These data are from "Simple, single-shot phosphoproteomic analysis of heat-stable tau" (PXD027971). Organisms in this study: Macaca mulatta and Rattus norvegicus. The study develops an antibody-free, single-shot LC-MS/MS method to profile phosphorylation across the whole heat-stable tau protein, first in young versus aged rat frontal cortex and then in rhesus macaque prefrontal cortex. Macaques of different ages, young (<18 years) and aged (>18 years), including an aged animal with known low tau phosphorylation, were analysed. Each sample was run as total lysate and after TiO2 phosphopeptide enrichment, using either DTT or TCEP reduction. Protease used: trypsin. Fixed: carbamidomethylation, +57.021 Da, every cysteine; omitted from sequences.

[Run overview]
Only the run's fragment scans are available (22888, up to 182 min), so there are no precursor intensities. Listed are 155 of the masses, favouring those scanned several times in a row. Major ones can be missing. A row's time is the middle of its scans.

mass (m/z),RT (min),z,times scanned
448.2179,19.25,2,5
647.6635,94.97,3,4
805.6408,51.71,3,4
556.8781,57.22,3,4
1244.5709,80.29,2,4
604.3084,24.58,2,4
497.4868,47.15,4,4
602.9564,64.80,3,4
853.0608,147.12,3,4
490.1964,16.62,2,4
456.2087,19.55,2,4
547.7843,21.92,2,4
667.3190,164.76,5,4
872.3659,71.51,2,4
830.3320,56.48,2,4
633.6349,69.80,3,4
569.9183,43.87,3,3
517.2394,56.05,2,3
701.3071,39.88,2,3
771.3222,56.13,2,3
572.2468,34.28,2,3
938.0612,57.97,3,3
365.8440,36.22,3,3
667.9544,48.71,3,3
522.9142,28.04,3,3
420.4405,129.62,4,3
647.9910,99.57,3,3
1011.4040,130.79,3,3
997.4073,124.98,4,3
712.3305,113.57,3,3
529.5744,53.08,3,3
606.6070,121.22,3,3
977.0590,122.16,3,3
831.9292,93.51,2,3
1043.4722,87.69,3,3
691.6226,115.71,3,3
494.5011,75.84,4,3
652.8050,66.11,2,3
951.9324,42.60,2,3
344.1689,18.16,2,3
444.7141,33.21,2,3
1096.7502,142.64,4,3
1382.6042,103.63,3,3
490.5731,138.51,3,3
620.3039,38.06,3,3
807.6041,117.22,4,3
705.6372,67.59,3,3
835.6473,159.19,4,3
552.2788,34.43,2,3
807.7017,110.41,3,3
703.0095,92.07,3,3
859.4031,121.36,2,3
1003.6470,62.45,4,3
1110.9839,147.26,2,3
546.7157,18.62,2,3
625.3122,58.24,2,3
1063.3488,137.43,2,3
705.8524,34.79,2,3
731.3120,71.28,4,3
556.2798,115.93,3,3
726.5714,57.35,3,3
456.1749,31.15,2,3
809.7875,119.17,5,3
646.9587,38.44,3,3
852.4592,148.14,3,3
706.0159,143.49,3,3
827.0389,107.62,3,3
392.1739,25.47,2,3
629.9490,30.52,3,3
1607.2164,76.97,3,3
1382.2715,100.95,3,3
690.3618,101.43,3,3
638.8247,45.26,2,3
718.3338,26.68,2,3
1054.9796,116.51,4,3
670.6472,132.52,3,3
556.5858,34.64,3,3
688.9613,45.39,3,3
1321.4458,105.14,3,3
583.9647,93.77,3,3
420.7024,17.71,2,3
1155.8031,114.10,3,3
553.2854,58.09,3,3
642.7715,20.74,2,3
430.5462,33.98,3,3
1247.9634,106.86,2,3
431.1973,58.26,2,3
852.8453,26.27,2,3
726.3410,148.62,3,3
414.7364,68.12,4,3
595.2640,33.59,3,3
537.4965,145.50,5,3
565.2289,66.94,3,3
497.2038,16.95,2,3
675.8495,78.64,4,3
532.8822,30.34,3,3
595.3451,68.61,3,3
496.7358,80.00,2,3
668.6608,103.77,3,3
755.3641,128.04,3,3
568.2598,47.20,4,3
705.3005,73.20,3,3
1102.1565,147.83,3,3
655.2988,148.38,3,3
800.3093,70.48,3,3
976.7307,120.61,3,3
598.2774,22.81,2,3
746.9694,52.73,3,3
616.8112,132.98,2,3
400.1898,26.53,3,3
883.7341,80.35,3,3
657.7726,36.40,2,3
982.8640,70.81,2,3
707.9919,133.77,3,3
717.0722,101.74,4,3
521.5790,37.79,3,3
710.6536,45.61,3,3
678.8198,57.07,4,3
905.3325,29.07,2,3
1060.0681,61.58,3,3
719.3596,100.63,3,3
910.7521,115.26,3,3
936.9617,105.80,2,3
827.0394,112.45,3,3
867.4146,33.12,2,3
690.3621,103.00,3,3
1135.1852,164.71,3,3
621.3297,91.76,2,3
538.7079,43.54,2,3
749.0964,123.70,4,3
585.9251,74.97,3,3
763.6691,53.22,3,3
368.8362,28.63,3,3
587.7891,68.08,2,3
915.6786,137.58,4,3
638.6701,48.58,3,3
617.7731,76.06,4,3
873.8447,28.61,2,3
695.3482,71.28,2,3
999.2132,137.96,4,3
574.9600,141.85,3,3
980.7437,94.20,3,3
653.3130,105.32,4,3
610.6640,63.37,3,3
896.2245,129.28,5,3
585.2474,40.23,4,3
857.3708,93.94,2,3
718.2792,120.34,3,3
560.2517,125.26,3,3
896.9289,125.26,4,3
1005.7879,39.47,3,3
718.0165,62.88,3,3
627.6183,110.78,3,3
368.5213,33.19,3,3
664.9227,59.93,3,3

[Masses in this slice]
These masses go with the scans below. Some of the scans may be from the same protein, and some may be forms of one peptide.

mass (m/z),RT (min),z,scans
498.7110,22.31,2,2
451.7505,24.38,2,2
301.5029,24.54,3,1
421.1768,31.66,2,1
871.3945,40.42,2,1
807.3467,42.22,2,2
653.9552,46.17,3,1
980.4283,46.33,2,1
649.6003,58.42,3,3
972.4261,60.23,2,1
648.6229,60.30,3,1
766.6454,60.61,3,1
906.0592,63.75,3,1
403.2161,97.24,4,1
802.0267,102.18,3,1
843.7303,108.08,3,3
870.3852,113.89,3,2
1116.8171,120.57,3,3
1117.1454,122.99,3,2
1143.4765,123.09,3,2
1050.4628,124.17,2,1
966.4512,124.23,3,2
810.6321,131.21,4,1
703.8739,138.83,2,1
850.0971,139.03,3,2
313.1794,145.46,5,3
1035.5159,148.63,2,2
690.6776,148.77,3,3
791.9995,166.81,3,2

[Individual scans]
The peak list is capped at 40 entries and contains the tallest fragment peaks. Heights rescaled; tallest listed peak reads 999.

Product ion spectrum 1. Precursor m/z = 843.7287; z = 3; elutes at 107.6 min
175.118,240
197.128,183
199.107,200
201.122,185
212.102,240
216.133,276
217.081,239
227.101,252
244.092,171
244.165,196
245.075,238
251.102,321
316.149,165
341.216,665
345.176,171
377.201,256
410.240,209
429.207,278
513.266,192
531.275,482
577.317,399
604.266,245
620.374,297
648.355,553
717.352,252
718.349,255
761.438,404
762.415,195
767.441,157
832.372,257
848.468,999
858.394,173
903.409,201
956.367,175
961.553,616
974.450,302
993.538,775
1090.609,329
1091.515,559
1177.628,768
Peak identities: 377.201 [y3 +TEK], 577.317 [y5 +SL], 648.355 [y6 +A], 761.438 [y7 +L], 848.468 [y8 +S], 961.553 [y9 +L], 1177.628 [y11 +SE], 956.367 [b10], 429.207 [b5-H3PO4], 858.394 [b10-H3PO4]
Candidate: SSKGS[Phospho]PTGSSPNNASELSLASLTEK
Assignment confidence: possible, 55%
Lower-ranked matches: S[Phospho]SKGSPTGSSPNNASELSLASLTEK - unlikely, 10%; SS[Phospho]KGSPTGSSPNNASELSLASLTEK - unlikely, 10%; SSKGSPTGSS[Phospho]PNNASELSLASLTEK - unlikely, 5%; something unlisted - unlikely, 20%
The site of the modification is ambiguous.
From: Sperm antigen with calponin homology and coiled-coil domains 1 (Specc1, A0A0G2K5D7, Rattus norvegicus)

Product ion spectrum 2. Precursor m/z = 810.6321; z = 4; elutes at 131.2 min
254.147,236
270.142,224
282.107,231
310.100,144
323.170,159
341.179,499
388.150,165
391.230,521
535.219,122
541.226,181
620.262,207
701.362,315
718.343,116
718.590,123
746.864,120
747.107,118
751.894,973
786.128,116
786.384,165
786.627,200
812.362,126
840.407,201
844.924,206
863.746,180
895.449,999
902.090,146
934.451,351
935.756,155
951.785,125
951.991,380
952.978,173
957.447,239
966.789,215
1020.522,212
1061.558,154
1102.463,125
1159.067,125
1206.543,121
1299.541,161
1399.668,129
Peak identities: 391.230 [y3 +PFK], 1061.558 [y10], 751.894 [y14^2], 844.924 [y16^2 +AD], 895.449 [y17^2 +T], 951.991 [y18^2 +I], 1020.522 [y19^2 +H], 863.746 [y24^3], 902.090 [y25^3 +D], 934.451 [y26^3 +P], 254.147 [b3-H2O], 341.179 [b4-H3PO4], 1102.463 [b11-H3PO4], 620.262 [b12-H3PO4^2], 786.128 [precursor-H3PO4^4], 786.384 [precursor-H3PO4^4+i]
Candidate: ASLS[Phospho]PDASDFEHITADTPSRPLSATSNPFK
Assignment confidence: possible, 55%
Lower-ranked matches: AS[Phospho]LSPDASDFEHITADTPSRPLSATSNPFK - unlikely, 25%; ASLSPDAS[Phospho]DFEHITADTPSRPLSATSNPFK - unlikely, 10%
The site of the modification is ambiguous.
From: Sperm antigen with calponin homology and coiled-coil domains 1 (Specc1, A0A0G2K5D7, Rattus norvegicus)

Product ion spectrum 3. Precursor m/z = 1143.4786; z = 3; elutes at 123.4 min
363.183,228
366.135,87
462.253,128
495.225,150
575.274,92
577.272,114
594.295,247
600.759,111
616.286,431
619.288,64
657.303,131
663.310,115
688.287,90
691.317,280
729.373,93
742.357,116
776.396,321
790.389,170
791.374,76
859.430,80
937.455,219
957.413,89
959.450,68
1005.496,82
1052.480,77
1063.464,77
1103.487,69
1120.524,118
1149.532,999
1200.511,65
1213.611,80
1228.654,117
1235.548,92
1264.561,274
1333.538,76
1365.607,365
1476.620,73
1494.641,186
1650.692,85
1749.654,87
Peak identities: 363.183 [y3 +SEK], 462.253 [y4 +V], 577.272 [y5 +D], 691.317 [y6 +N], 790.389 [y7 +V], 937.455 [y8 +F], 1052.480 [y9 +D], 1149.532 [y10 +P], 575.274 [y10^2], 1264.561 [y11 +D], 1365.607 [y12 +T], 1494.641 [y13 +E], 495.225 [b6], 594.295 [b7 +V], 1103.487 [b11], 1333.538 [b13 +DD], 1476.620 [y13-H2O], 663.310 [b8-H3PO4], 776.396 [b9-H3PO4], 957.413 [b10-H2O], 1005.496 [b11-H3PO4], 1120.524 [b12-H3PO4], 1200.511 [b12-H2O], 600.759 [b12-H2O^2], 1235.548 [b13-H3PO4], 1650.692 [b18-H3PO4], 688.287 [int. PDFVND]
Candidate: ASAGHAVS[Phospho]ITQDDGGADDWETDPDFVNDVSEK
Assignment confidence: probable, 95%
Lower-ranked matches: ASAGHAVSIT[Phospho]QDDGGADDWETDPDFVNDVSEK - unlikely, 5%
The site of the modification is ambiguous.
From: Src substrate cortactin (Cttn, Q66HL2, Rattus norvegicus)

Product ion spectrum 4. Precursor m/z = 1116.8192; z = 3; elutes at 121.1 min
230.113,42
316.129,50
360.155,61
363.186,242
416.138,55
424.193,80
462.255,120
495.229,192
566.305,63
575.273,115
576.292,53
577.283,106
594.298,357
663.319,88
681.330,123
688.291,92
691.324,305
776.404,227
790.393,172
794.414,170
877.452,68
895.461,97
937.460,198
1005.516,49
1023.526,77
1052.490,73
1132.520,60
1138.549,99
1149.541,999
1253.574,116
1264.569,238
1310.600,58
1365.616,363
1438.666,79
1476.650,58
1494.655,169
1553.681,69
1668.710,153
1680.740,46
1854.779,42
Compared with scan 3, the neutral mass is about 79.98 Da lighter. Recurring here: that scan's y7, y8, y9, y10, y10^2, y11, y12 and y13. Shifted by that mass: that scan's b11 to 1023.526, b13 to 1253.574.
Peak identities: 363.186 [y3 +SEK], 462.255 [y4 +V], 577.283 [y5 +D], 691.324 [y6 +N], 790.393 [y7 +V], 937.460 [y8 +F], 1052.490 [y9 +D], 1149.541 [y10 +P], 575.273 [y10^2], 1264.569 [y11 +D], 1365.616 [y12 +T], 1494.655 [y13 +E], 1680.740 [y14 +W], 230.113 [b3 +ASA], 424.193 [b5 +GH], 495.229 [b6 +A], 594.298 [b7 +V], 681.330 [b8 +S], 794.414 [b9 +I], 895.461 [b10 +T], 1023.526 [b11 +Q], 1138.549 [b12 +D], 1253.574 [b13 +D], 1310.600 [b14 +G], 1438.666 [b16 +GA], 1553.681 [b17 +D], 1668.710 [b18 +D], 1854.779 [b19 +W], 1132.520 [y10-NH3], 1476.650 [y13-H2O], 576.292 [b7-H2O], 663.319 [b8-H2O], 776.404 [b9-H2O], 877.452 [b10-H2O], 1005.516 [b11-H2O], 566.305 [a7], 316.129 [int. WE], 360.155 [int. PDF], 416.138 [int. QDDG], 688.291 [int. PDFVND]
Candidate: ASAGHAVSITQDDGGADDWETDPDFVNDVSEK
Assignment confidence: confident, 99%
From: Src substrate cortactin (Cttn, Q66HL2, Rattus norvegicus)

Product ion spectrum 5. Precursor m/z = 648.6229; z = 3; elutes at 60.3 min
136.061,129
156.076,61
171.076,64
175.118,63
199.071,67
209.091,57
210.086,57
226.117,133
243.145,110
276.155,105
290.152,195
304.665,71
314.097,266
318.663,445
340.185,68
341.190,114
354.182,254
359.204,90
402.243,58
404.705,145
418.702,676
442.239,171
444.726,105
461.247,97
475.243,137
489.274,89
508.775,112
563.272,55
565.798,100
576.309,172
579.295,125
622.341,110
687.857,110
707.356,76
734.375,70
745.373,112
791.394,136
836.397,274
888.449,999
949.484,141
Peak identities: 175.118 [y1 +R], 402.243 [y4 +GVA], 489.274 [y5 +S], 576.309 [y6 +S], 734.375 [y8 +SA], 791.394 [y9 +G], 888.449 [y10 +P], 444.726 [y10^2], 508.775 [y11^2 +K], 565.798 [y12^2 +N], 622.341 [y13^2 +L], 687.857 [y14^2 +M], 745.373 [y15^2 +D]
Candidate: AS[Phospho]SEDMLNKPGSASSGVAR
Assignment confidence: possible, 55%
Lower-ranked matches: ASS[Phospho]EDMLNKPGSASSGVAR - possible, 45%
The site of the modification is ambiguous.
From: Sperm antigen with calponin homology and coiled-coil domains 1 (Specc1, A0A0G2K5D7, Rattus norvegicus)

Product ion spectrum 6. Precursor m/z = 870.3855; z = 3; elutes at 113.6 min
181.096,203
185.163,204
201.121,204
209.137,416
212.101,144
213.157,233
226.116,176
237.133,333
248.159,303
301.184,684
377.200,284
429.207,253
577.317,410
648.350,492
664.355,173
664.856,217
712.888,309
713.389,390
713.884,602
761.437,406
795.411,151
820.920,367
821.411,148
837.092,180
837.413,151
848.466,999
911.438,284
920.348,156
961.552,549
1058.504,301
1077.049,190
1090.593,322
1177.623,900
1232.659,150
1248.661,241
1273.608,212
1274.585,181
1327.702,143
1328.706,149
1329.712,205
Peak identities: 377.200 [y3 +TEK], 577.317 [y5 +SL], 648.350 [y6 +A], 761.437 [y7 +L], 848.466 [y8 +S], 961.552 [y9 +L], 1090.593 [y10 +E], 1177.623 [y11 +S], 1248.661 [y12 +A], 237.133 [y4-NH3^2], 429.207 [b5-H3PO4], 201.121 [int. LS], 212.101 [int. PN]
Candidate: SSKGS[Phospho]PTGSS[Phospho]PNNASELSLASLTEK
Assignment confidence: possible, 45%
Lower-ranked matches: SSKGS[Phospho]PTGS[Phospho]SPNNASELSLASLTEK - unlikely, 10%; S[Phospho]SKGSPTGSS[Phospho]PNNASELSLASLTEK - unlikely, 10%; SS[Phospho]KGSPTGSS[Phospho]PNNASELSLASLTEK - unlikely, 5%; something unlisted - unlikely, 30%
The site of the modification is ambiguous.
From: Sperm antigen with calponin homology and coiled-coil domains 1 (Specc1, A0A0G2K5D7, Rattus norvegicus), if the peptide is right

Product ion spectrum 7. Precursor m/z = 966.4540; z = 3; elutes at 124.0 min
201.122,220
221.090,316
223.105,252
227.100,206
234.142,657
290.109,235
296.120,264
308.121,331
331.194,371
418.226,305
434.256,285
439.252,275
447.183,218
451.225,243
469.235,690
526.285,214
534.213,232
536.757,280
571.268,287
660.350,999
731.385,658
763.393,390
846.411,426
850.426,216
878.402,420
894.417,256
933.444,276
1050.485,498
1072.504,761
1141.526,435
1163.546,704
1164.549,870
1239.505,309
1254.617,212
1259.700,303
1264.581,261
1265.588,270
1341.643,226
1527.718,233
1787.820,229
Peak identities: 234.142 [y2 +SK], 434.256 [y4 +SI], 660.350 [y6 +PE], 731.385 [y7 +A], 846.411 [y8 +D], 1072.504 [y10 +PE], 536.757 [y10^2], 1239.505 [y11 +S[Phospho]], 201.122 [b2 +SL], 1141.526 [y11-H3PO4], 571.268 [y11-H3PO4^2], 1341.643 [y13-H3PO4], 1787.820 [y17-H3PO4], 894.417 [y17-H3PO4^2], 469.235 [b6-H2O], 1254.617 [b13-H2O], 1527.718 [b16-H2O], 221.090 [int. YG], 227.100 [int. PE], 439.252 [int. PVIE], 447.183 [int. PYGE], 526.285 [int. PVIES], 534.213 [int. PYGES]
Candidate: SLGTGAPVIESPYGESIS[Phospho]PEDAPESISK
Assignment confidence: probable, 90%
From: Cleavage stimulation factor subunit 2 (Cstf2, A0A8J8XR33, Rattus norvegicus)

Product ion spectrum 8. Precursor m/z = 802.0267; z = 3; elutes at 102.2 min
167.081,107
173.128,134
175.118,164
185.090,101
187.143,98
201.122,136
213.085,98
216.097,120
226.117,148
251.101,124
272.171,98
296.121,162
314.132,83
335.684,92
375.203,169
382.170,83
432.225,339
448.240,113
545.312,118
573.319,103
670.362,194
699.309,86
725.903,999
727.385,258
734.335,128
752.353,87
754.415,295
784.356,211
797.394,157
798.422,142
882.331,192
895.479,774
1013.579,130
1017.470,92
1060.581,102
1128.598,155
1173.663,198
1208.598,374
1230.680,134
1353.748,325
Peak identities: no assignments
Candidate: no confident match

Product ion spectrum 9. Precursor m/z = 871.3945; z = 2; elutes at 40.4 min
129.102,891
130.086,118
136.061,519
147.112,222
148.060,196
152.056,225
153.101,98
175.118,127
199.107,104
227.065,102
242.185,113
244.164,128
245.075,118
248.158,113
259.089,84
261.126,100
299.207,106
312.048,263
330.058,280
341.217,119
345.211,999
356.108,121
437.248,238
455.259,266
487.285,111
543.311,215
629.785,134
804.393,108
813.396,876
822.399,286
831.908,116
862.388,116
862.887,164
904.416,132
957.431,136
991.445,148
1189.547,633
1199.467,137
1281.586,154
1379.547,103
Peak identities: 147.112 [y1 +K], 248.158 [y2 +T], 345.211 [y3 +P], 543.311 [y5 +PT], 904.416 [y8 +SCN], 991.445 [y9 +S], 1189.547 [y11 +PT], 242.185 [b2 +KL], 299.207 [b3 +G], 1199.467 [b11], 129.102 [y1-H2O], 130.086 [y1-NH3], 629.785 [y12-H3PO4^2], 455.259 [b5-H3PO4], 1379.547 [b13-H2O], 822.399 [precursor-H3PO4^2], 862.388 [precursor-H2O^2], 199.107 [int. PT], 862.887 [precursor-H2O^2+i]
Candidate: KLGSS[Phospho]PTSSCNPTPTK
Assignment confidence: probable, 90%
Lower-ranked matches: KLGS[Phospho]SPTSSCNPTPTK - unlikely, 5%
The site of the modification is ambiguous.
From: Sperm antigen with calponin homology and coiled-coil domains 1 (Specc1, A0A0G2K5D7, Rattus norvegicus)

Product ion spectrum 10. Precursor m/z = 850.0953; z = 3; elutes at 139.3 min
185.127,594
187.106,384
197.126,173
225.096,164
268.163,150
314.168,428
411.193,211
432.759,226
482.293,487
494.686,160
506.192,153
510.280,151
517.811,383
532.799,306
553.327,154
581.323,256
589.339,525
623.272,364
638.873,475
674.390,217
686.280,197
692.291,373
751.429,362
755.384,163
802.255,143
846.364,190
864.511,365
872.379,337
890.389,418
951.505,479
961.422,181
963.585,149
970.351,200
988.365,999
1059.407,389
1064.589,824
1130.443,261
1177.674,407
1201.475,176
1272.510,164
Peak identities: 187.106 [y2 +PA], 411.193 [y4 +HS], 623.272 [y6 +PD], 988.365 [y9 +PTS[Phospho]], 494.686 [y9^2], 1059.407 [y10 +A], 1130.443 [y11 +A], 1201.475 [y12 +A], 1272.510 [y13 +A], 185.127 [b2 +LA], 314.168 [b3 +E], 581.323 [b6 +PVA], 755.384 [b8 +SS], 951.505 [b10 +PV], 1064.589 [b11 +L], 1177.674 [b12 +I], 692.291 [y7-H3PO4], 890.389 [y9-H3PO4], 970.351 [y9-H2O], 961.422 [y10-H3PO4], 553.327 [a6], 197.126 [int. PV], 225.096 [int. HS], 268.163 [int. PVA]
Candidate: LAEPVASSPVLIVAAAAPTS[Phospho]PDHSPA
Assignment confidence: confident, 99%
From: CACN subunit beta associated regulatory protein (Cbarp, F1MAS1, Rattus norvegicus)

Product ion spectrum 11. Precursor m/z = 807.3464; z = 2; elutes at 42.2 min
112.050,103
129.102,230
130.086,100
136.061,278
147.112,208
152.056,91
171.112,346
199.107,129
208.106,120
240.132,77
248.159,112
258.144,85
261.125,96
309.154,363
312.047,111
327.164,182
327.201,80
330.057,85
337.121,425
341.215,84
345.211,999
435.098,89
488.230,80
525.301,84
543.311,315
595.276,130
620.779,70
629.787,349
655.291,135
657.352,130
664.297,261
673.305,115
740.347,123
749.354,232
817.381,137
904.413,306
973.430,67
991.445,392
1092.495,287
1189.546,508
Against scan 9, the neutral mass is about 128.10 Da lighter. Shared peaks include scan 9's y1, y2, y3, y5, y8, y9 and y11. Shifted by that mass: that scan's b3 to 171.112 (b2 here).
Peak identities: 147.112 [y1 +K], 248.159 [y2 +T], 345.211 [y3 +P], 543.311 [y5 +PT], 657.352 [y6 +N], 817.381 [y7 +C], 904.413 [y8 +S], 991.445 [y9 +S], 1092.495 [y10 +T], 1189.546 [y11 +P], 595.276 [y11^2], 171.112 [b2 +LG], 258.144 [b3 +S], 129.102 [y1-H2O], 130.086 [y1-NH3], 327.201 [y3-H2O], 525.301 [y5-H2O], 973.430 [y9-H2O], 629.787 [y12-H3PO4^2], 673.305 [y13-H3PO4^2], 240.132 [b3-H2O], 327.164 [b4-H3PO4], 199.107 [int. PT]
Candidate: LGSS[Phospho]PTSSCNPTPTK
Assignment confidence: confident, 99%
From: Sperm antigen with calponin homology and coiled-coil domains 1 (Specc1, A0A0G2K5D7, Rattus norvegicus)

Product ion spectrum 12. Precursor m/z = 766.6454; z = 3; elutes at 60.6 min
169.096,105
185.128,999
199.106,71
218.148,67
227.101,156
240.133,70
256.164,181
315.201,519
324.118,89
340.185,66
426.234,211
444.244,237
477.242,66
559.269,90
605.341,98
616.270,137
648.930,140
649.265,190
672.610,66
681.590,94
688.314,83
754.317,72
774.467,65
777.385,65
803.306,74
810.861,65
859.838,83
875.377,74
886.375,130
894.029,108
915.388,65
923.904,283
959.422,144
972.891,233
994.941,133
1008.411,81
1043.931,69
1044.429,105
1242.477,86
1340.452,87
Peak identities: 218.148 [y2 +AK], 315.201 [y3 +P], 444.244 [y4 +E], 559.269 [y5 +D], 688.314 [y6 +E], 681.590 [y17^3], 185.128 [b2 +IA], 256.164 [b3 +A], 426.234 [y4-H2O], 886.375 [y8-H3PO4], 1340.452 [y12-H3PO4], 803.306 [y14-H3PO4^2], 859.838 [y15-H3PO4^2], 972.891 [y17-H3PO4^2], 1008.411 [y18-H3PO4^2], 1043.931 [y19-H3PO4^2], 169.096 [int. AP], 199.106 [int. PE-CO], 227.101 [int. PE], 240.133 [int. AAP], 340.185 [int. PEL], 477.242 [int. PELH], 605.341 [int. PELHK], 1044.429 [y19-H3PO4^2+i]
Candidate: IAAPELHKGDS[Phospho]DS[Phospho]EEDEPAK
Assignment confidence: confident, 99%
From: Papillary renal cell carcinoma (Translocation-associated) (Predicted) (Prcc, A0A9K3Y8G4, Rattus norvegicus)

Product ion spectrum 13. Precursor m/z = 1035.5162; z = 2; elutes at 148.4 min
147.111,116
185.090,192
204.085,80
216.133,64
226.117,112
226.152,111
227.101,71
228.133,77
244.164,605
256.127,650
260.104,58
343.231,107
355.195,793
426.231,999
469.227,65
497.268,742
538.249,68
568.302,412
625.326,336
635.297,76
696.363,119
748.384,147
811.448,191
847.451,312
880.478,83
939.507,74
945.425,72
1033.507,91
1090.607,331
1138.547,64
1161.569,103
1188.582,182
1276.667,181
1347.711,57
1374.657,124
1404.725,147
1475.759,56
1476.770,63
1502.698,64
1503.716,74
Peak identities: 147.111 [y1 +K], 244.164 [y2 +P], 343.231 [y3 +V], 811.448 [y7], 1188.582 [y10 +PLS[Phospho]], 1502.698 [y14], 185.090 [b2 +[Acetyl]-AA], 256.127 [b3 +A], 355.195 [b4 +V], 426.231 [b5 +A], 497.268 [b6 +A], 568.302 [b7 +A], 625.326 [b8 +G], 696.363 [b9 +A], 226.152 [y2-H2O], 880.478 [y8-H3PO4], 1090.607 [y10-H3PO4], 1276.667 [y12-H3PO4], 1347.711 [y13-H3PO4], 1404.725 [y14-H3PO4], 1475.759 [y15-H3PO4], 228.133 [a3], 227.101 [int. EP], 469.227 [int. PEEL], 1476.770 [y15-H3PO4+i]
Candidate: [Acetyl]-AAAVAAAGAGEPLS[Phospho]PEELVPK
Assignment confidence: confident, 99%
From: Mitochondrial import receptor subunit TOM22 homolog (Tomm22, Q75Q41, Rattus norvegicus)

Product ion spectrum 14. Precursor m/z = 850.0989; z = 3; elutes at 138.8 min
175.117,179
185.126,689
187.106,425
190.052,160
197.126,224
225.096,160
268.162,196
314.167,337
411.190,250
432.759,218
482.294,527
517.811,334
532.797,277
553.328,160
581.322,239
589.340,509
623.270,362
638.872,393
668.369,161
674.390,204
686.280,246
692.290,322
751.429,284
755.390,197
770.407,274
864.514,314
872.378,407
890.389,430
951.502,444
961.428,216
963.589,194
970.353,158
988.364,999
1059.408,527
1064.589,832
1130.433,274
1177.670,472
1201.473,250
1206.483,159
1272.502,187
Same precursor as scan 10. Recurring here: that scan's y2, y4, y6, y9, y10, y11, y12 and y13.
Peak identities: 187.106 [y2 +PA], 411.190 [y4 +HS], 623.270 [y6 +PD], 988.364 [y9 +PTS[Phospho]], 1059.408 [y10 +A], 1130.433 [y11 +A], 1201.473 [y12 +A], 1272.502 [y13 +A], 185.126 [b2 +LA], 314.167 [b3 +E], 581.322 [b6 +PVA], 755.390 [b8 +SS], 951.502 [b10 +PV], 1064.589 [b11 +L], 1177.670 [b12 +I], 692.290 [y7-H3PO4], 890.389 [y9-H3PO4], 970.353 [y9-H2O], 961.428 [y10-H3PO4], 553.328 [a6], 197.126 [int. PV], 225.096 [int. HS], 268.162 [int. PVA]
Candidate: LAEPVASSPVLIVAAAAPTS[Phospho]PDHSPA
Assignment confidence: confident, 99%
From: CACN subunit beta associated regulatory protein (Cbarp, F1MAS1, Rattus norvegicus)

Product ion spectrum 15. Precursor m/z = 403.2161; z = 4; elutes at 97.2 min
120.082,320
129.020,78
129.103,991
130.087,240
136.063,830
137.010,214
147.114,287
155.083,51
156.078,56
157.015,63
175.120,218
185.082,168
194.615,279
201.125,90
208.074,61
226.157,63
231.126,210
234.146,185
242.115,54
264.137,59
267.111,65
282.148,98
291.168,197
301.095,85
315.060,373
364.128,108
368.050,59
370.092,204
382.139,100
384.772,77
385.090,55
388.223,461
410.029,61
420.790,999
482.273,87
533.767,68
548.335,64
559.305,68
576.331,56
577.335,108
Peak identities: 147.114 [y1 +K], 234.146 [y2 +S], 291.168 [y3 +G], 388.223 [y4 +P], 194.615 [y4^2], 482.273 [y9^2], 129.103 [y1-H2O], 130.087 [y1-NH3], 242.115 [int. PGS], 576.331 [int. PKVNH], 577.335 [int. PKVNH+i]
Candidate: KHENHPKVNHPGSK via the M+1 peak
Assignment confidence: probable, 85%
Lower-ranked matches: something unlisted - unlikely, 15%
From: Nucleobindin-2 (NUCB2, H9EMB8, Macaca mulatta)

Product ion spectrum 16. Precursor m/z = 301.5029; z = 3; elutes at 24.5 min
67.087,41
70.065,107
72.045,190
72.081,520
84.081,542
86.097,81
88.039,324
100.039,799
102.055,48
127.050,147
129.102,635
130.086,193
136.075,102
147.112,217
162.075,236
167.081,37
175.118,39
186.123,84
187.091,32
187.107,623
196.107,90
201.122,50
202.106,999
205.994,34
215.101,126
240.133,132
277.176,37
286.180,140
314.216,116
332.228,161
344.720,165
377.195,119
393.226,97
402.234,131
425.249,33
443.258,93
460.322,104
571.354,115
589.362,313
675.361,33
Peak identities: 147.112 [y1 +K], 332.228 [y3 +GK], 460.322 [y4 +K], 589.362 [y5 +E], 344.720 [y6^2 +V], 402.234 [y7^2 +D], 100.039 [b1 +[Acetyl]-G], 129.102 [y1-H2O], 130.086 [y1-NH3], 314.216 [y3-H2O], 571.354 [y5-H2O], 286.180 [y5-H2O^2], 393.226 [y7-H2O^2], 72.045 [a1], 443.258 [int. EKGK], 72.081 [imm V], 84.081 [imm K-NH3], 88.039 [imm D], 102.055 [imm E]
Candidate: [Acetyl]-GDVEKGKK
Assignment confidence: confident, 99%
From: Cytochrome c (CYCS, P00002, Macaca mulatta)

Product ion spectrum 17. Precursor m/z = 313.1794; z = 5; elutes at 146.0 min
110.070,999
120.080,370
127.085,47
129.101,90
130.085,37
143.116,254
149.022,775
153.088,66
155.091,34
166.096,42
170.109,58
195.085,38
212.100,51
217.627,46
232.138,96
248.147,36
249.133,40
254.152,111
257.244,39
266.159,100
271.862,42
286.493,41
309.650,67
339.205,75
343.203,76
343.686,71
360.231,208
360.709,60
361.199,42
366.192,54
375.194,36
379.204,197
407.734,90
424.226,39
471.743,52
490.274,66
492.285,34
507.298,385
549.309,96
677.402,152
Peak identities: 360.231 [y3 +GRK], 507.298 [y4 +F], 254.152 [y4^2], 677.402 [y6 +GL], 339.205 [y6^2], 407.734 [y7^2 +H], 266.159 [b2 +HK], 424.226 [b4 +TG], 471.743 [b9^2], 129.101 [y1-H2O], 130.085 [y1-NH3], 343.203 [y3-NH3], 490.274 [y4-NH3], 248.147 [b2-H2O], 249.133 [b2-NH3], 309.650 [b6-NH3^2], 366.192 [b7-NH3^2], 195.085 [int. HG], 212.100 [int. PN], 110.070 [imm H], 120.080 [imm F]
Candidate: HKTGPNLHGLFGRK
Assignment confidence: confident, 99%
From: Cytochrome c (CYCS, P00002, Macaca mulatta)

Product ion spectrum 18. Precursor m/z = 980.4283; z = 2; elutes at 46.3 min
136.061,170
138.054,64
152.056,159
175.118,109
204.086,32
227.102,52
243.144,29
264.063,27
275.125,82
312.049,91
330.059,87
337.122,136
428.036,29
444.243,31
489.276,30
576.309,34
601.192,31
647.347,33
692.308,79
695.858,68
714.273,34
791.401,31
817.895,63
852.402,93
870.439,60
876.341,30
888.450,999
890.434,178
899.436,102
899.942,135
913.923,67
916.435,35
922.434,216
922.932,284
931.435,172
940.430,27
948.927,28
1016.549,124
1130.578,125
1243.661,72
Peak identities: 175.118 [y1 +R], 489.276 [y5], 576.309 [y6 +S], 647.347 [y7 +A], 791.401 [y9 +GS], 888.450 [y10 +P], 1016.549 [y11 +K], 1130.578 [y12 +N], 1243.661 [y13 +L], 695.858 [y14^2 +M[Oxidation]], 817.895 [y16^2 +ED], 870.439 [y10-H2O], 852.402 [y17-H3PO4^2], 931.435 [precursor-H3PO4^2], 243.144 [int. NK]
Candidate: ASS[Phospho]EDM[Oxidation]LNKPGSASSGVAR
Assignment confidence: probable, 90%
Lower-ranked matches: AS[Phospho]SEDM[Oxidation]LNKPGSASSGVAR - unlikely, 5%
The site of the modification is ambiguous.
From: Sperm antigen with calponin homology and coiled-coil domains 1 (Specc1, A0A0G2K5D7, Rattus norvegicus)

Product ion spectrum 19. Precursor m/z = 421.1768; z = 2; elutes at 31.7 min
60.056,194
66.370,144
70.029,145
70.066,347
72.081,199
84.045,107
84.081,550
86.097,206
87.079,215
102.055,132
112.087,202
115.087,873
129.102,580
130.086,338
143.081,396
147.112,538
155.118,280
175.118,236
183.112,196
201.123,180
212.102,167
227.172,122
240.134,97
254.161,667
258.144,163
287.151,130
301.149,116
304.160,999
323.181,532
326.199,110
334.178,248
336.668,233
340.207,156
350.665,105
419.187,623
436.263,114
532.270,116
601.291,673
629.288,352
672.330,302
Peak identities: 175.118 [y1 +R], 304.160 [y2 +E], 419.187 [y3 +D], 532.270 [y4 +L], 143.081 [b2 +AA], 601.291 [y5-H3PO4], 301.149 [y5-H3PO4^2], 672.330 [y6-H3PO4], 336.668 [y6-H3PO4^2], 212.102 [b3-H3PO4], 115.087 [a2], 84.045 [imm E-H2O], 86.097 [imm L/I], 102.055 [imm E], 112.087 [imm R-NH3]
Candidate: AAS[Phospho]LDER
Assignment confidence: probable, 95%
From: CACN subunit beta associated regulatory protein (Cbarp, F1MAS1, Rattus norvegicus)

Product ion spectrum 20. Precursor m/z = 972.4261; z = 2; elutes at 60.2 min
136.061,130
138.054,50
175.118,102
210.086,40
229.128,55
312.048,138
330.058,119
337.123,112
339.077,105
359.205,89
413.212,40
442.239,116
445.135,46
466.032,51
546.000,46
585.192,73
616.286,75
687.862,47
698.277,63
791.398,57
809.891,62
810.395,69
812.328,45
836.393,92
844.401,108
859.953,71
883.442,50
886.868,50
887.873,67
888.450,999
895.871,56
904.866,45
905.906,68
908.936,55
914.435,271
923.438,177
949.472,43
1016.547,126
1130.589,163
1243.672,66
Relative to scan 18, this peptide measures about 16.00 Da lighter. The peaks in common include that scan's y1, y9, y10, y11, y12 and y13. Shifted by that mass, divided by the ion's charge: that scan's y14^2 to 687.862, y16^2 to 809.891.
Peak identities: 175.118 [y1 +R], 791.398 [y9], 888.450 [y10 +P], 1016.547 [y11 +K], 1130.589 [y12 +N], 1243.672 [y13 +L], 687.862 [y14^2 +M], 809.891 [y16^2 +ED], 229.128 [y2-NH3], 844.401 [y17-H3PO4^2], 923.438 [precursor-H3PO4^2], 810.395 [y16^2+i]
Candidate: ASS[Phospho]EDMLNKPGSASSGVAR
Assignment confidence: probable, 85%
Lower-ranked matches: AS[Phospho]SEDMLNKPGSASSGVAR - unlikely, 10%
The site of the modification is ambiguous.
From: Sperm antigen with calponin homology and coiled-coil domains 1 (Specc1, A0A0G2K5D7, Rattus norvegicus)

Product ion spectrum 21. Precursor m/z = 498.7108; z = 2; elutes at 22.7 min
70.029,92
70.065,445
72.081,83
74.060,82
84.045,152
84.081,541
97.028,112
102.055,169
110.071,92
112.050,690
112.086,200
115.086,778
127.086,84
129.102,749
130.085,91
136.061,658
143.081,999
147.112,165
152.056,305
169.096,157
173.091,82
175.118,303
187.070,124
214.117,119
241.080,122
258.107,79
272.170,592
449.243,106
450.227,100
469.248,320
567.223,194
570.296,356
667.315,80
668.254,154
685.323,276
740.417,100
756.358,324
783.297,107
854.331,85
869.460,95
Peak identities: 175.118 [y1 +R], 272.170 [y2 +P], 567.223 [y5 +GAS[Phospho]], 783.297 [y7 +DT], 854.331 [y8 +A], 143.081 [b2 +AA], 214.117 [b3 +A], 469.248 [y5-H3PO4], 570.296 [y6-H3PO4], 685.323 [y7-H3PO4], 756.358 [y8-H3PO4], 115.086 [a2], 187.070 [int. AD], 258.107 [int. AAD], 70.065 [imm P], 74.060 [imm T], 112.086 [imm R-NH3]
Candidate: AAADTGAS[Phospho]PR
Assignment confidence: confident, 99%
From: peptidylprolyl isomerase (Fkbp15, A0A8I6A7U0, Rattus norvegicus)

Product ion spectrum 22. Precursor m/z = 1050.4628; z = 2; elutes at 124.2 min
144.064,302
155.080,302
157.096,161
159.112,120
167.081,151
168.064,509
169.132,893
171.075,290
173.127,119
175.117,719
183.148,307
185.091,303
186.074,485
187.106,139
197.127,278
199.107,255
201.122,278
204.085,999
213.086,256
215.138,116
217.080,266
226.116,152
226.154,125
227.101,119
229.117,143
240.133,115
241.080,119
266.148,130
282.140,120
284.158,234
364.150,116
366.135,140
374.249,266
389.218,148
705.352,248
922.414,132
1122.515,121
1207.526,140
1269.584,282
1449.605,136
Peak identities: no assignments
Candidate: not identified

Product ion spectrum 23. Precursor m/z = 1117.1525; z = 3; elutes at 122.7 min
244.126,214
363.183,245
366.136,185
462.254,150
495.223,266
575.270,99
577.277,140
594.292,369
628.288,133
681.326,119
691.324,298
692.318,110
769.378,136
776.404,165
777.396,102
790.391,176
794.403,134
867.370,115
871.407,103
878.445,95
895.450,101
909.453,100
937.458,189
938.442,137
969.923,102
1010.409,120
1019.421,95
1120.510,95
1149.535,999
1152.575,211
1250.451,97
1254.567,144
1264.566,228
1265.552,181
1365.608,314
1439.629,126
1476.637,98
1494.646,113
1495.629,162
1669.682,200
Against scan 4, the neutral mass is about 1.00 Da heavier. The peaks in common include that scan's y6, y7, y8, y10, y10^2, y11, y12 and y13. Moved by the same mass: that scan's b13 to 1254.567, b18 to 1669.682.
Peak identities: 363.183 [y3 +SEK], 462.254 [y4 +V], 577.277 [y5 +D], 691.324 [y6 +N], 790.391 [y7 +V], 937.458 [y8 +F], 1149.535 [y10 +PD], 575.270 [y10^2], 1264.566 [y11 +D], 1365.608 [y12 +T], 1494.646 [y13 +E], 495.223 [b6], 594.292 [b7 +V], 681.326 [b8 +S], 794.403 [b9 +I], 895.450 [b10 +T], 1254.567 [b13 +Q[Deamidated]DD], 1439.629 [b16 +GGA], 1669.682 [b18 +DD], 1476.637 [y13-H2O], 776.404 [b9-H2O]
Candidate: ASAGHAVSITQ[Deamidated]DDGGADDWETDPDFVNDVSEK
Assignment confidence: possible, 55%
Lower-ranked matches: ASAGHAVSITQDDGGADDWETDPDFVNDVSEK via the M+1 peak - possible, 40%
The 1 Da shift has two readings: isotope or deamidation.
From: Src substrate cortactin (Cttn, Q66HL2, Rattus norvegicus)

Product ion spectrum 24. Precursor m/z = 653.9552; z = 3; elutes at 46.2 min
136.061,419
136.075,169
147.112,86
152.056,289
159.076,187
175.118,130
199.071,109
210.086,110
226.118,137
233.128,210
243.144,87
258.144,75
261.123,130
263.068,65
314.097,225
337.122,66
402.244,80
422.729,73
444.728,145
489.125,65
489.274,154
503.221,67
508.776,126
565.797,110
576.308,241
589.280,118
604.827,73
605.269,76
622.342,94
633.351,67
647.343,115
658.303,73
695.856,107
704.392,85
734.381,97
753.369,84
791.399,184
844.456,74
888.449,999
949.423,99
Same neutral mass as scan 18, in a different charge state and at about the same time. Recurring here: that scan's y1, y5, y6, y7, y9, y10 and y14^2.
Peak identities: 175.118 [y1 +R], 402.244 [y4 +GVA], 489.274 [y5 +S], 576.308 [y6 +S], 647.343 [y7 +A], 734.381 [y8 +S], 791.399 [y9 +G], 888.449 [y10 +P], 444.728 [y10^2], 508.776 [y11^2 +K], 565.797 [y12^2 +N], 622.342 [y13^2 +L], 695.856 [y14^2 +M[Oxidation]], 753.369 [y15^2 +D], 159.076 [b2 +AS], 243.144 [int. NK], 261.123 [int. M[Oxidation]L], 263.068 [int. DM[Oxidation]]
Candidate: ASS[Phospho]EDM[Oxidation]LNKPGSASSGVAR
Assignment confidence: probable, 85%
Lower-ranked matches: AS[Phospho]SEDM[Oxidation]LNKPGSASSGVAR - unlikely, 10%
The site of the modification is ambiguous.
From: Sperm antigen with calponin homology and coiled-coil domains 1 (Specc1, A0A0G2K5D7, Rattus norvegicus)

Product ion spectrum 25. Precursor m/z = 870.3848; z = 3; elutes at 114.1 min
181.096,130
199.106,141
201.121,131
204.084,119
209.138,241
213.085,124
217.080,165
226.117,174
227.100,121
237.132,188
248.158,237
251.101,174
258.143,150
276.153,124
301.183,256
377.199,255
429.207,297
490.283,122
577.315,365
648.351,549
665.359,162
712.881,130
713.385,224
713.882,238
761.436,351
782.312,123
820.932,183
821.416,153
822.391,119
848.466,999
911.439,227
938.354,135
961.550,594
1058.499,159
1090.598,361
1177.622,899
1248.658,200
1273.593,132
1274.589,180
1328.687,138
Peak identities: 276.153 [y2 +EK], 377.199 [y3 +T], 490.283 [y4 +L], 577.315 [y5 +S], 648.351 [y6 +A], 761.436 [y7 +L], 848.466 [y8 +S], 961.550 [y9 +L], 1090.598 [y10 +E], 1177.622 [y11 +S], 1248.658 [y12 +A], 258.143 [y2-H2O], 237.132 [y4-NH3^2], 429.207 [b5-H3PO4], 938.354 [b10-H3PO4], 181.096 [int. PT-H2O], 199.106 [int. PT], 201.121 [int. LS], 217.080 [int. SE]
Candidate: SSKGS[Phospho]PTGSS[Phospho]PNNASELSLASLTEK
Assignment confidence: possible, 55%
Lower-ranked matches: SSKGS[Phospho]PTGS[Phospho]SPNNASELSLASLTEK - unlikely, 15%; SS[Phospho]KGSPTGSS[Phospho]PNNASELSLASLTEK - unlikely, 10%; S[Phospho]SKGSPTGSS[Phospho]PNNASELSLASLTEK - unlikely, 5%; something unlisted - unlikely, 15%
The site of the modification is ambiguous.
From: Sperm antigen with calponin homology and coiled-coil domains 1 (Specc1, A0A0G2K5D7, Rattus norvegicus)

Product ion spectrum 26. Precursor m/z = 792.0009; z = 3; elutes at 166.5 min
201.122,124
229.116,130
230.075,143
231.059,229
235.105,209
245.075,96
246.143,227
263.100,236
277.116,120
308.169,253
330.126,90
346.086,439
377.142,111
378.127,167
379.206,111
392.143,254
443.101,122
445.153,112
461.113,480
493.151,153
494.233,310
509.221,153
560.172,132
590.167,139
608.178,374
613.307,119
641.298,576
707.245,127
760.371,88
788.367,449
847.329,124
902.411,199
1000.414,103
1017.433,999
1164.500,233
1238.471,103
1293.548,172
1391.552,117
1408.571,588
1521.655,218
Peak identities: 246.143 [y2 +VQ], 308.169 [b3 +AVH], 379.206 [b4 +A], 494.233 [b5 +D], 641.298 [b6 +F], 788.367 [b7 +F], 902.411 [b8 +N], 1017.433 [b9 +D], 509.221 [b9^2], 1164.500 [b10 +F], 1293.548 [b11 +E], 1408.571 [b12 +D], 1521.655 [b13 +L], 229.116 [y2-NH3], 1000.414 [b9-NH3], 1391.552 [b12-NH3], 613.307 [a6], 760.371 [a7], 230.075 [int. ND], 231.059 [int. DD], 235.105 [int. DF-CO], 245.075 [int. ED], 263.100 [int. DF], 277.116 [int. FE], 330.126 [int. DDV], 346.086 [int. DDD], 377.142 [int. FND], 378.127 [int. FDD], 392.143 [int. DFE], 445.153 [int. DDDV], 461.113 [int. DDDD], 493.151 [int. FDDD]
Candidate: AVHADFFNDFEDLFDDDDVQ
Assignment confidence: confident, 99%
From: COP9 signalosome complex subunit 9 (Cops9, F7F834, Rattus norvegicus)

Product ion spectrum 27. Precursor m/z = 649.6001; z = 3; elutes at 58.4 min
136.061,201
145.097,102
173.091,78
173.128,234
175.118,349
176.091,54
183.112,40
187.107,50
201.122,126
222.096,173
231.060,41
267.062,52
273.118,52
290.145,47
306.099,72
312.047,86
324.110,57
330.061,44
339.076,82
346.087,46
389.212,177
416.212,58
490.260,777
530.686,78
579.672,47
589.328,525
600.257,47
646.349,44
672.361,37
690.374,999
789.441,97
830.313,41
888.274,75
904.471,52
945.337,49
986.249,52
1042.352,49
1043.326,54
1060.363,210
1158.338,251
Peak identities: 175.118 [y1 +R], 290.145 [y2 +D], 389.212 [y3 +V], 490.260 [y4 +T], 589.328 [y5 +V], 690.374 [y6 +T], 789.441 [y7 +V], 904.471 [y8 +D], 173.091 [b2 +TA], 416.212 [b4 +KD], 1158.338 [b10], 579.672 [b10^2], 273.118 [y2-NH3], 672.361 [y6-H2O], 600.257 [b6-H3PO4], 830.313 [b8-H3PO4], 945.337 [b9-H3PO4], 1060.363 [b10-H3PO4], 530.686 [b10-H3PO4^2], 145.097 [a2], 173.128 [int. VT-CO], 183.112 [int. VT-H2O], 201.122 [int. VT], 231.060 [int. DD], 346.087 [int. DDD]
Candidate: TAKDS[Phospho]DDDDDVTVTVDR
Assignment confidence: confident, 98%
From: Syntaxin-1A (Stx1a, P32851, Rattus norvegicus)

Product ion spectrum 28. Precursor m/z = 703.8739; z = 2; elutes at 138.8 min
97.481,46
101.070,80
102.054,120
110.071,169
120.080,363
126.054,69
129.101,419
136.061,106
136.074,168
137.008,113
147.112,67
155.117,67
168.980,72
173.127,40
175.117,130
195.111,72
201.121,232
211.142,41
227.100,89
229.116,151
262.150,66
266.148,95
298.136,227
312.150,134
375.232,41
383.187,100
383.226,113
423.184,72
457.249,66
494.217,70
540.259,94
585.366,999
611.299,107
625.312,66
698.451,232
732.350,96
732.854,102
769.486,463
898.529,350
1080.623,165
Peak identities: 175.117 [y1 +R], 262.150 [y2 +S], 375.232 [y3 +L], 585.366 [y5 +PI], 698.451 [y6 +L], 769.486 [y7 +A], 898.529 [y8 +E], 229.116 [b2 +VE], 1080.623 [y10-H3PO4], 298.136 [b3-H3PO4], 540.259 [b5-H3PO4], 611.299 [b6-H3PO4], 201.121 [a2], 211.142 [int. LP], 102.054 [imm E]
Candidate: VES[Phospho]LEALPILSR
Assignment confidence: probable, 90%
From: Calmodulin-regulated spectrin-associated protein 1 (Camsap1, D3Z8E6, Rattus norvegicus)

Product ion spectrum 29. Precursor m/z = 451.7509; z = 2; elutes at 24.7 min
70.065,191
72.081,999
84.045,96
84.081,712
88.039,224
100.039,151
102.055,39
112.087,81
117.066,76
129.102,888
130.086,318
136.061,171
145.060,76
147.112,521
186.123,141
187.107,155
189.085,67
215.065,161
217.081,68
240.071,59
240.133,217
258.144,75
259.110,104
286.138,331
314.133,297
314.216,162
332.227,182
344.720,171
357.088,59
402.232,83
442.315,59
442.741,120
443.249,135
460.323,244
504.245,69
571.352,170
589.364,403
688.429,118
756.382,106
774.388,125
Same neutral mass as scan 16, at another charge and at about the same time. Recurring here: scan 16's b1, y1, y3, y4, y5, y6^2 and y7^2.
Peak identities: 147.112 [y1 +K], 332.227 [y3 +GK], 460.323 [y4 +K], 589.364 [y5 +E], 688.429 [y6 +V], 344.720 [y6^2], 402.232 [y7^2 +D], 100.039 [b1 +[Acetyl]-G], 215.065 [b2 +D], 314.133 [b3 +V], 286.138 [b5^2 +EK], 756.382 [b7 +GK], 129.102 [y1-H2O], 130.086 [y1-NH3], 314.216 [y3-H2O], 442.315 [y4-H2O], 571.352 [y5-H2O], 442.741 [precursor-H2O^2], 186.123 [int. KG], 240.133 [int. EK-H2O], 258.144 [int. EK], 72.081 [imm V], 84.045 [imm E-H2O], 84.081 [imm K-NH3], 88.039 [imm D], 102.055 [imm E]
Candidate: [Acetyl]-GDVEKGKK
Assignment confidence: confident, 99%
From: Cytochrome c (CYCS, P00002, Macaca mulatta)

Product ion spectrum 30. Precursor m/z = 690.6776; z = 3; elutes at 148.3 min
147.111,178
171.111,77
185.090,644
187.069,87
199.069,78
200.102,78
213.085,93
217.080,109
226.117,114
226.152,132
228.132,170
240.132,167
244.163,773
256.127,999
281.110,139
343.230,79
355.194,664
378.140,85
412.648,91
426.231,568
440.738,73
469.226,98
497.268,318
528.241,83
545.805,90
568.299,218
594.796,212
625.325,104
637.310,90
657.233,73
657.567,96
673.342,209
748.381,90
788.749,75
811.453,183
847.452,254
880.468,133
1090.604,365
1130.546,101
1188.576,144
The same neutral mass as scan 13, in a different charge state and at about the same time. Recurring here: that scan's b6, b7, b8, y1, y2, y3, y7 and y10.
Peak identities: 147.111 [y1 +K], 244.163 [y2 +P], 343.230 [y3 +V], 811.453 [y7], 1188.576 [y10 +PLS[Phospho]], 594.796 [y10^2], 185.090 [b2 +[Acetyl]-AA], 256.127 [b3 +A], 355.194 [b4 +V], 426.231 [b5 +A], 497.268 [b6 +A], 568.299 [b7 +A], 625.325 [b8 +G], 226.152 [y2-H2O], 880.468 [y8-H3PO4], 440.738 [y8-H3PO4^2], 1090.604 [y10-H3PO4], 545.805 [y10-H3PO4^2], 228.132 [a3], 171.111 [int. AV], 187.069 [int. GE], 200.102 [int. AAG], 378.140 [int. PLS[Phospho]], 469.226 [int. PEEL]
Candidate: [Acetyl]-AAAVAAAGAGEPLS[Phospho]PEELVPK
Assignment confidence: confident, 99%
From: Mitochondrial import receptor subunit TOM22 homolog (Tomm22, Q75Q41, Rattus norvegicus)

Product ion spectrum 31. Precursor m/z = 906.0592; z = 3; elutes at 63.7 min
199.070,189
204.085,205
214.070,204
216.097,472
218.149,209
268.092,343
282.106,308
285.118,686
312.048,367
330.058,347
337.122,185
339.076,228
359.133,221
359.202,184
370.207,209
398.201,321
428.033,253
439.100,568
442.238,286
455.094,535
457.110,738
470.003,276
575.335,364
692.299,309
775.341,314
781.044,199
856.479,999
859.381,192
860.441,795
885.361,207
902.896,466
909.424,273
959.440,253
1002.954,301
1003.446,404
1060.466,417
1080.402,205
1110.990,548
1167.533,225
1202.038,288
Peak identities: 218.149 [y2 +AK], 775.341 [y7], 859.381 [y16^2], 902.896 [y17^2 +S], 959.440 [y18^2 +L], 1002.954 [y19^2 +S], 1060.466 [y20^2 +N[Deamidated]], 1110.990 [y21^2 +T], 1167.533 [y22^2 +L], 216.097 [b2 +SQ], 1202.038 [y23-H3PO4^2], 199.070 [b2-NH3], 285.118 [b3-H3PO4], 398.201 [b4-H3PO4]
Candidate: SQS[Phospho]LTN[Deamidated]SLSTSDTSHRGTPSEDEAK
Assignment confidence: probable, 90%
From: Synapsin-3 (Syn3, O70441, Rattus norvegicus)

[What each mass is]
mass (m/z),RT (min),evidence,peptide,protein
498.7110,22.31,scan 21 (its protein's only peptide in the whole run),AAADTGAS[Phospho]PR,Fkbp15 (rests on one peptide)
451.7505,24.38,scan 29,[Acetyl]-GDVEKGKK,CYCS
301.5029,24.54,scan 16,[Acetyl]-GDVEKGKK,CYCS
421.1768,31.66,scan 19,AAS[Phospho]LDER,Cbarp
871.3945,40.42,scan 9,KLGSS[Phospho]PTSSCNPTPTK (site uncertain),Specc1
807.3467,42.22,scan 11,LGSS[Phospho]PTSSCNPTPTK,Specc1
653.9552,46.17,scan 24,ASS[Phospho]EDM[Oxidation]LNKPGSASSGVAR (site uncertain),Specc1
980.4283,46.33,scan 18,ASS[Phospho]EDM[Oxidation]LNKPGSASSGVAR (site uncertain),Specc1
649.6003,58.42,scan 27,TAKDS[Phospho]DDDDDVTVTVDR,Stx1a
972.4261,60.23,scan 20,ASS[Phospho]EDMLNKPGSASSGVAR (site uncertain),Specc1
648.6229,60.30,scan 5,AS[Phospho]SEDMLNKPGSASSGVAR (site uncertain),Specc1
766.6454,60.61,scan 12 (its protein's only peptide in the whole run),IAAPELHKGDS[Phospho]DS[Phospho]EEDEPAK,Prcc (rests on one peptide)
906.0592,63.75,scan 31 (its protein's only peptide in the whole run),SQS[Phospho]LTN[Deamidated]SLSTSDTSHRGTPSEDEAK,Syn3 (rests on one peptide)
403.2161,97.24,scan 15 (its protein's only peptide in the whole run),KHENHPKVNHPGSK via the M+1 peak,NUCB2 (rests on one peptide)
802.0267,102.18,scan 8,unassigned,-
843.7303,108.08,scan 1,SSKGS[Phospho]PTGSSPNNASELSLASLTEK (site uncertain),Specc1
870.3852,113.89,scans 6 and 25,SSKGS[Phospho]PTGSS[Phospho]PNNASELSLASLTEK (site uncertain),Specc1
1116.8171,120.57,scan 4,ASAGHAVSITQDDGGADDWETDPDFVNDVSEK,Cttn
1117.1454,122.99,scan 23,ASAGHAVSITQ[Deamidated]DDGGADDWETDPDFVNDVSEK (uncertain),Cttn
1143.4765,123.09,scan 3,ASAGHAVS[Phospho]ITQDDGGADDWETDPDFVNDVSEK (site uncertain),Cttn
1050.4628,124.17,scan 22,unassigned,-
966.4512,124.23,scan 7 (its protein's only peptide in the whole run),SLGTGAPVIESPYGESIS[Phospho]PEDAPESISK,Cstf2 (rests on one peptide)
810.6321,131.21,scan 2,ASLS[Phospho]PDASDFEHITADTPSRPLSATSNPFK (site uncertain),Specc1
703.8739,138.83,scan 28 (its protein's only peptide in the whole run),VES[Phospho]LEALPILSR,Camsap1 (rests on one peptide)
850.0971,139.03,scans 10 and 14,LAEPVASSPVLIVAAAAPTS[Phospho]PDHSPA,Cbarp
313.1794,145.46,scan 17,HKTGPNLHGLFGRK,CYCS
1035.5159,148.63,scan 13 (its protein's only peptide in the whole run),[Acetyl]-AAAVAAAGAGEPLS[Phospho]PEELVPK,Tomm22 (rests on one peptide)
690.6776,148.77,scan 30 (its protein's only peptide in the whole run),[Acetyl]-AAAVAAAGAGEPLS[Phospho]PEELVPK,Tomm22 (rests on one peptide)
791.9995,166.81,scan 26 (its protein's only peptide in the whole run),AVHADFFNDFEDLFDDDDVQ,Cops9 (rests on one peptide)

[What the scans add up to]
- Scans 1, 2, 5, 9, 11, 18, 20, 24 and 25: 5 peptides of Sperm antigen with calponin homology and coiled-coil domains 1 (Specc1, A0A0G2K5D7, Rattus norvegicus). These scans cover residues 53-71, 129-144 and 321-375 of its 1058 residues. Scan 6 may belong here too.
- Scans 10, 14 and 19: 2 peptides of CACN subunit beta associated regulatory protein (Cbarp, F1MAS1, Rattus norvegicus). These scans cover residues 663-669 and 675-700 of its 700 residues.
- Scans 16, 17 and 29: 2 peptides of Cytochrome c (CYCS, P00002, Macaca mulatta). These scans cover residues 2-9 and 27-40 of its 105 residues.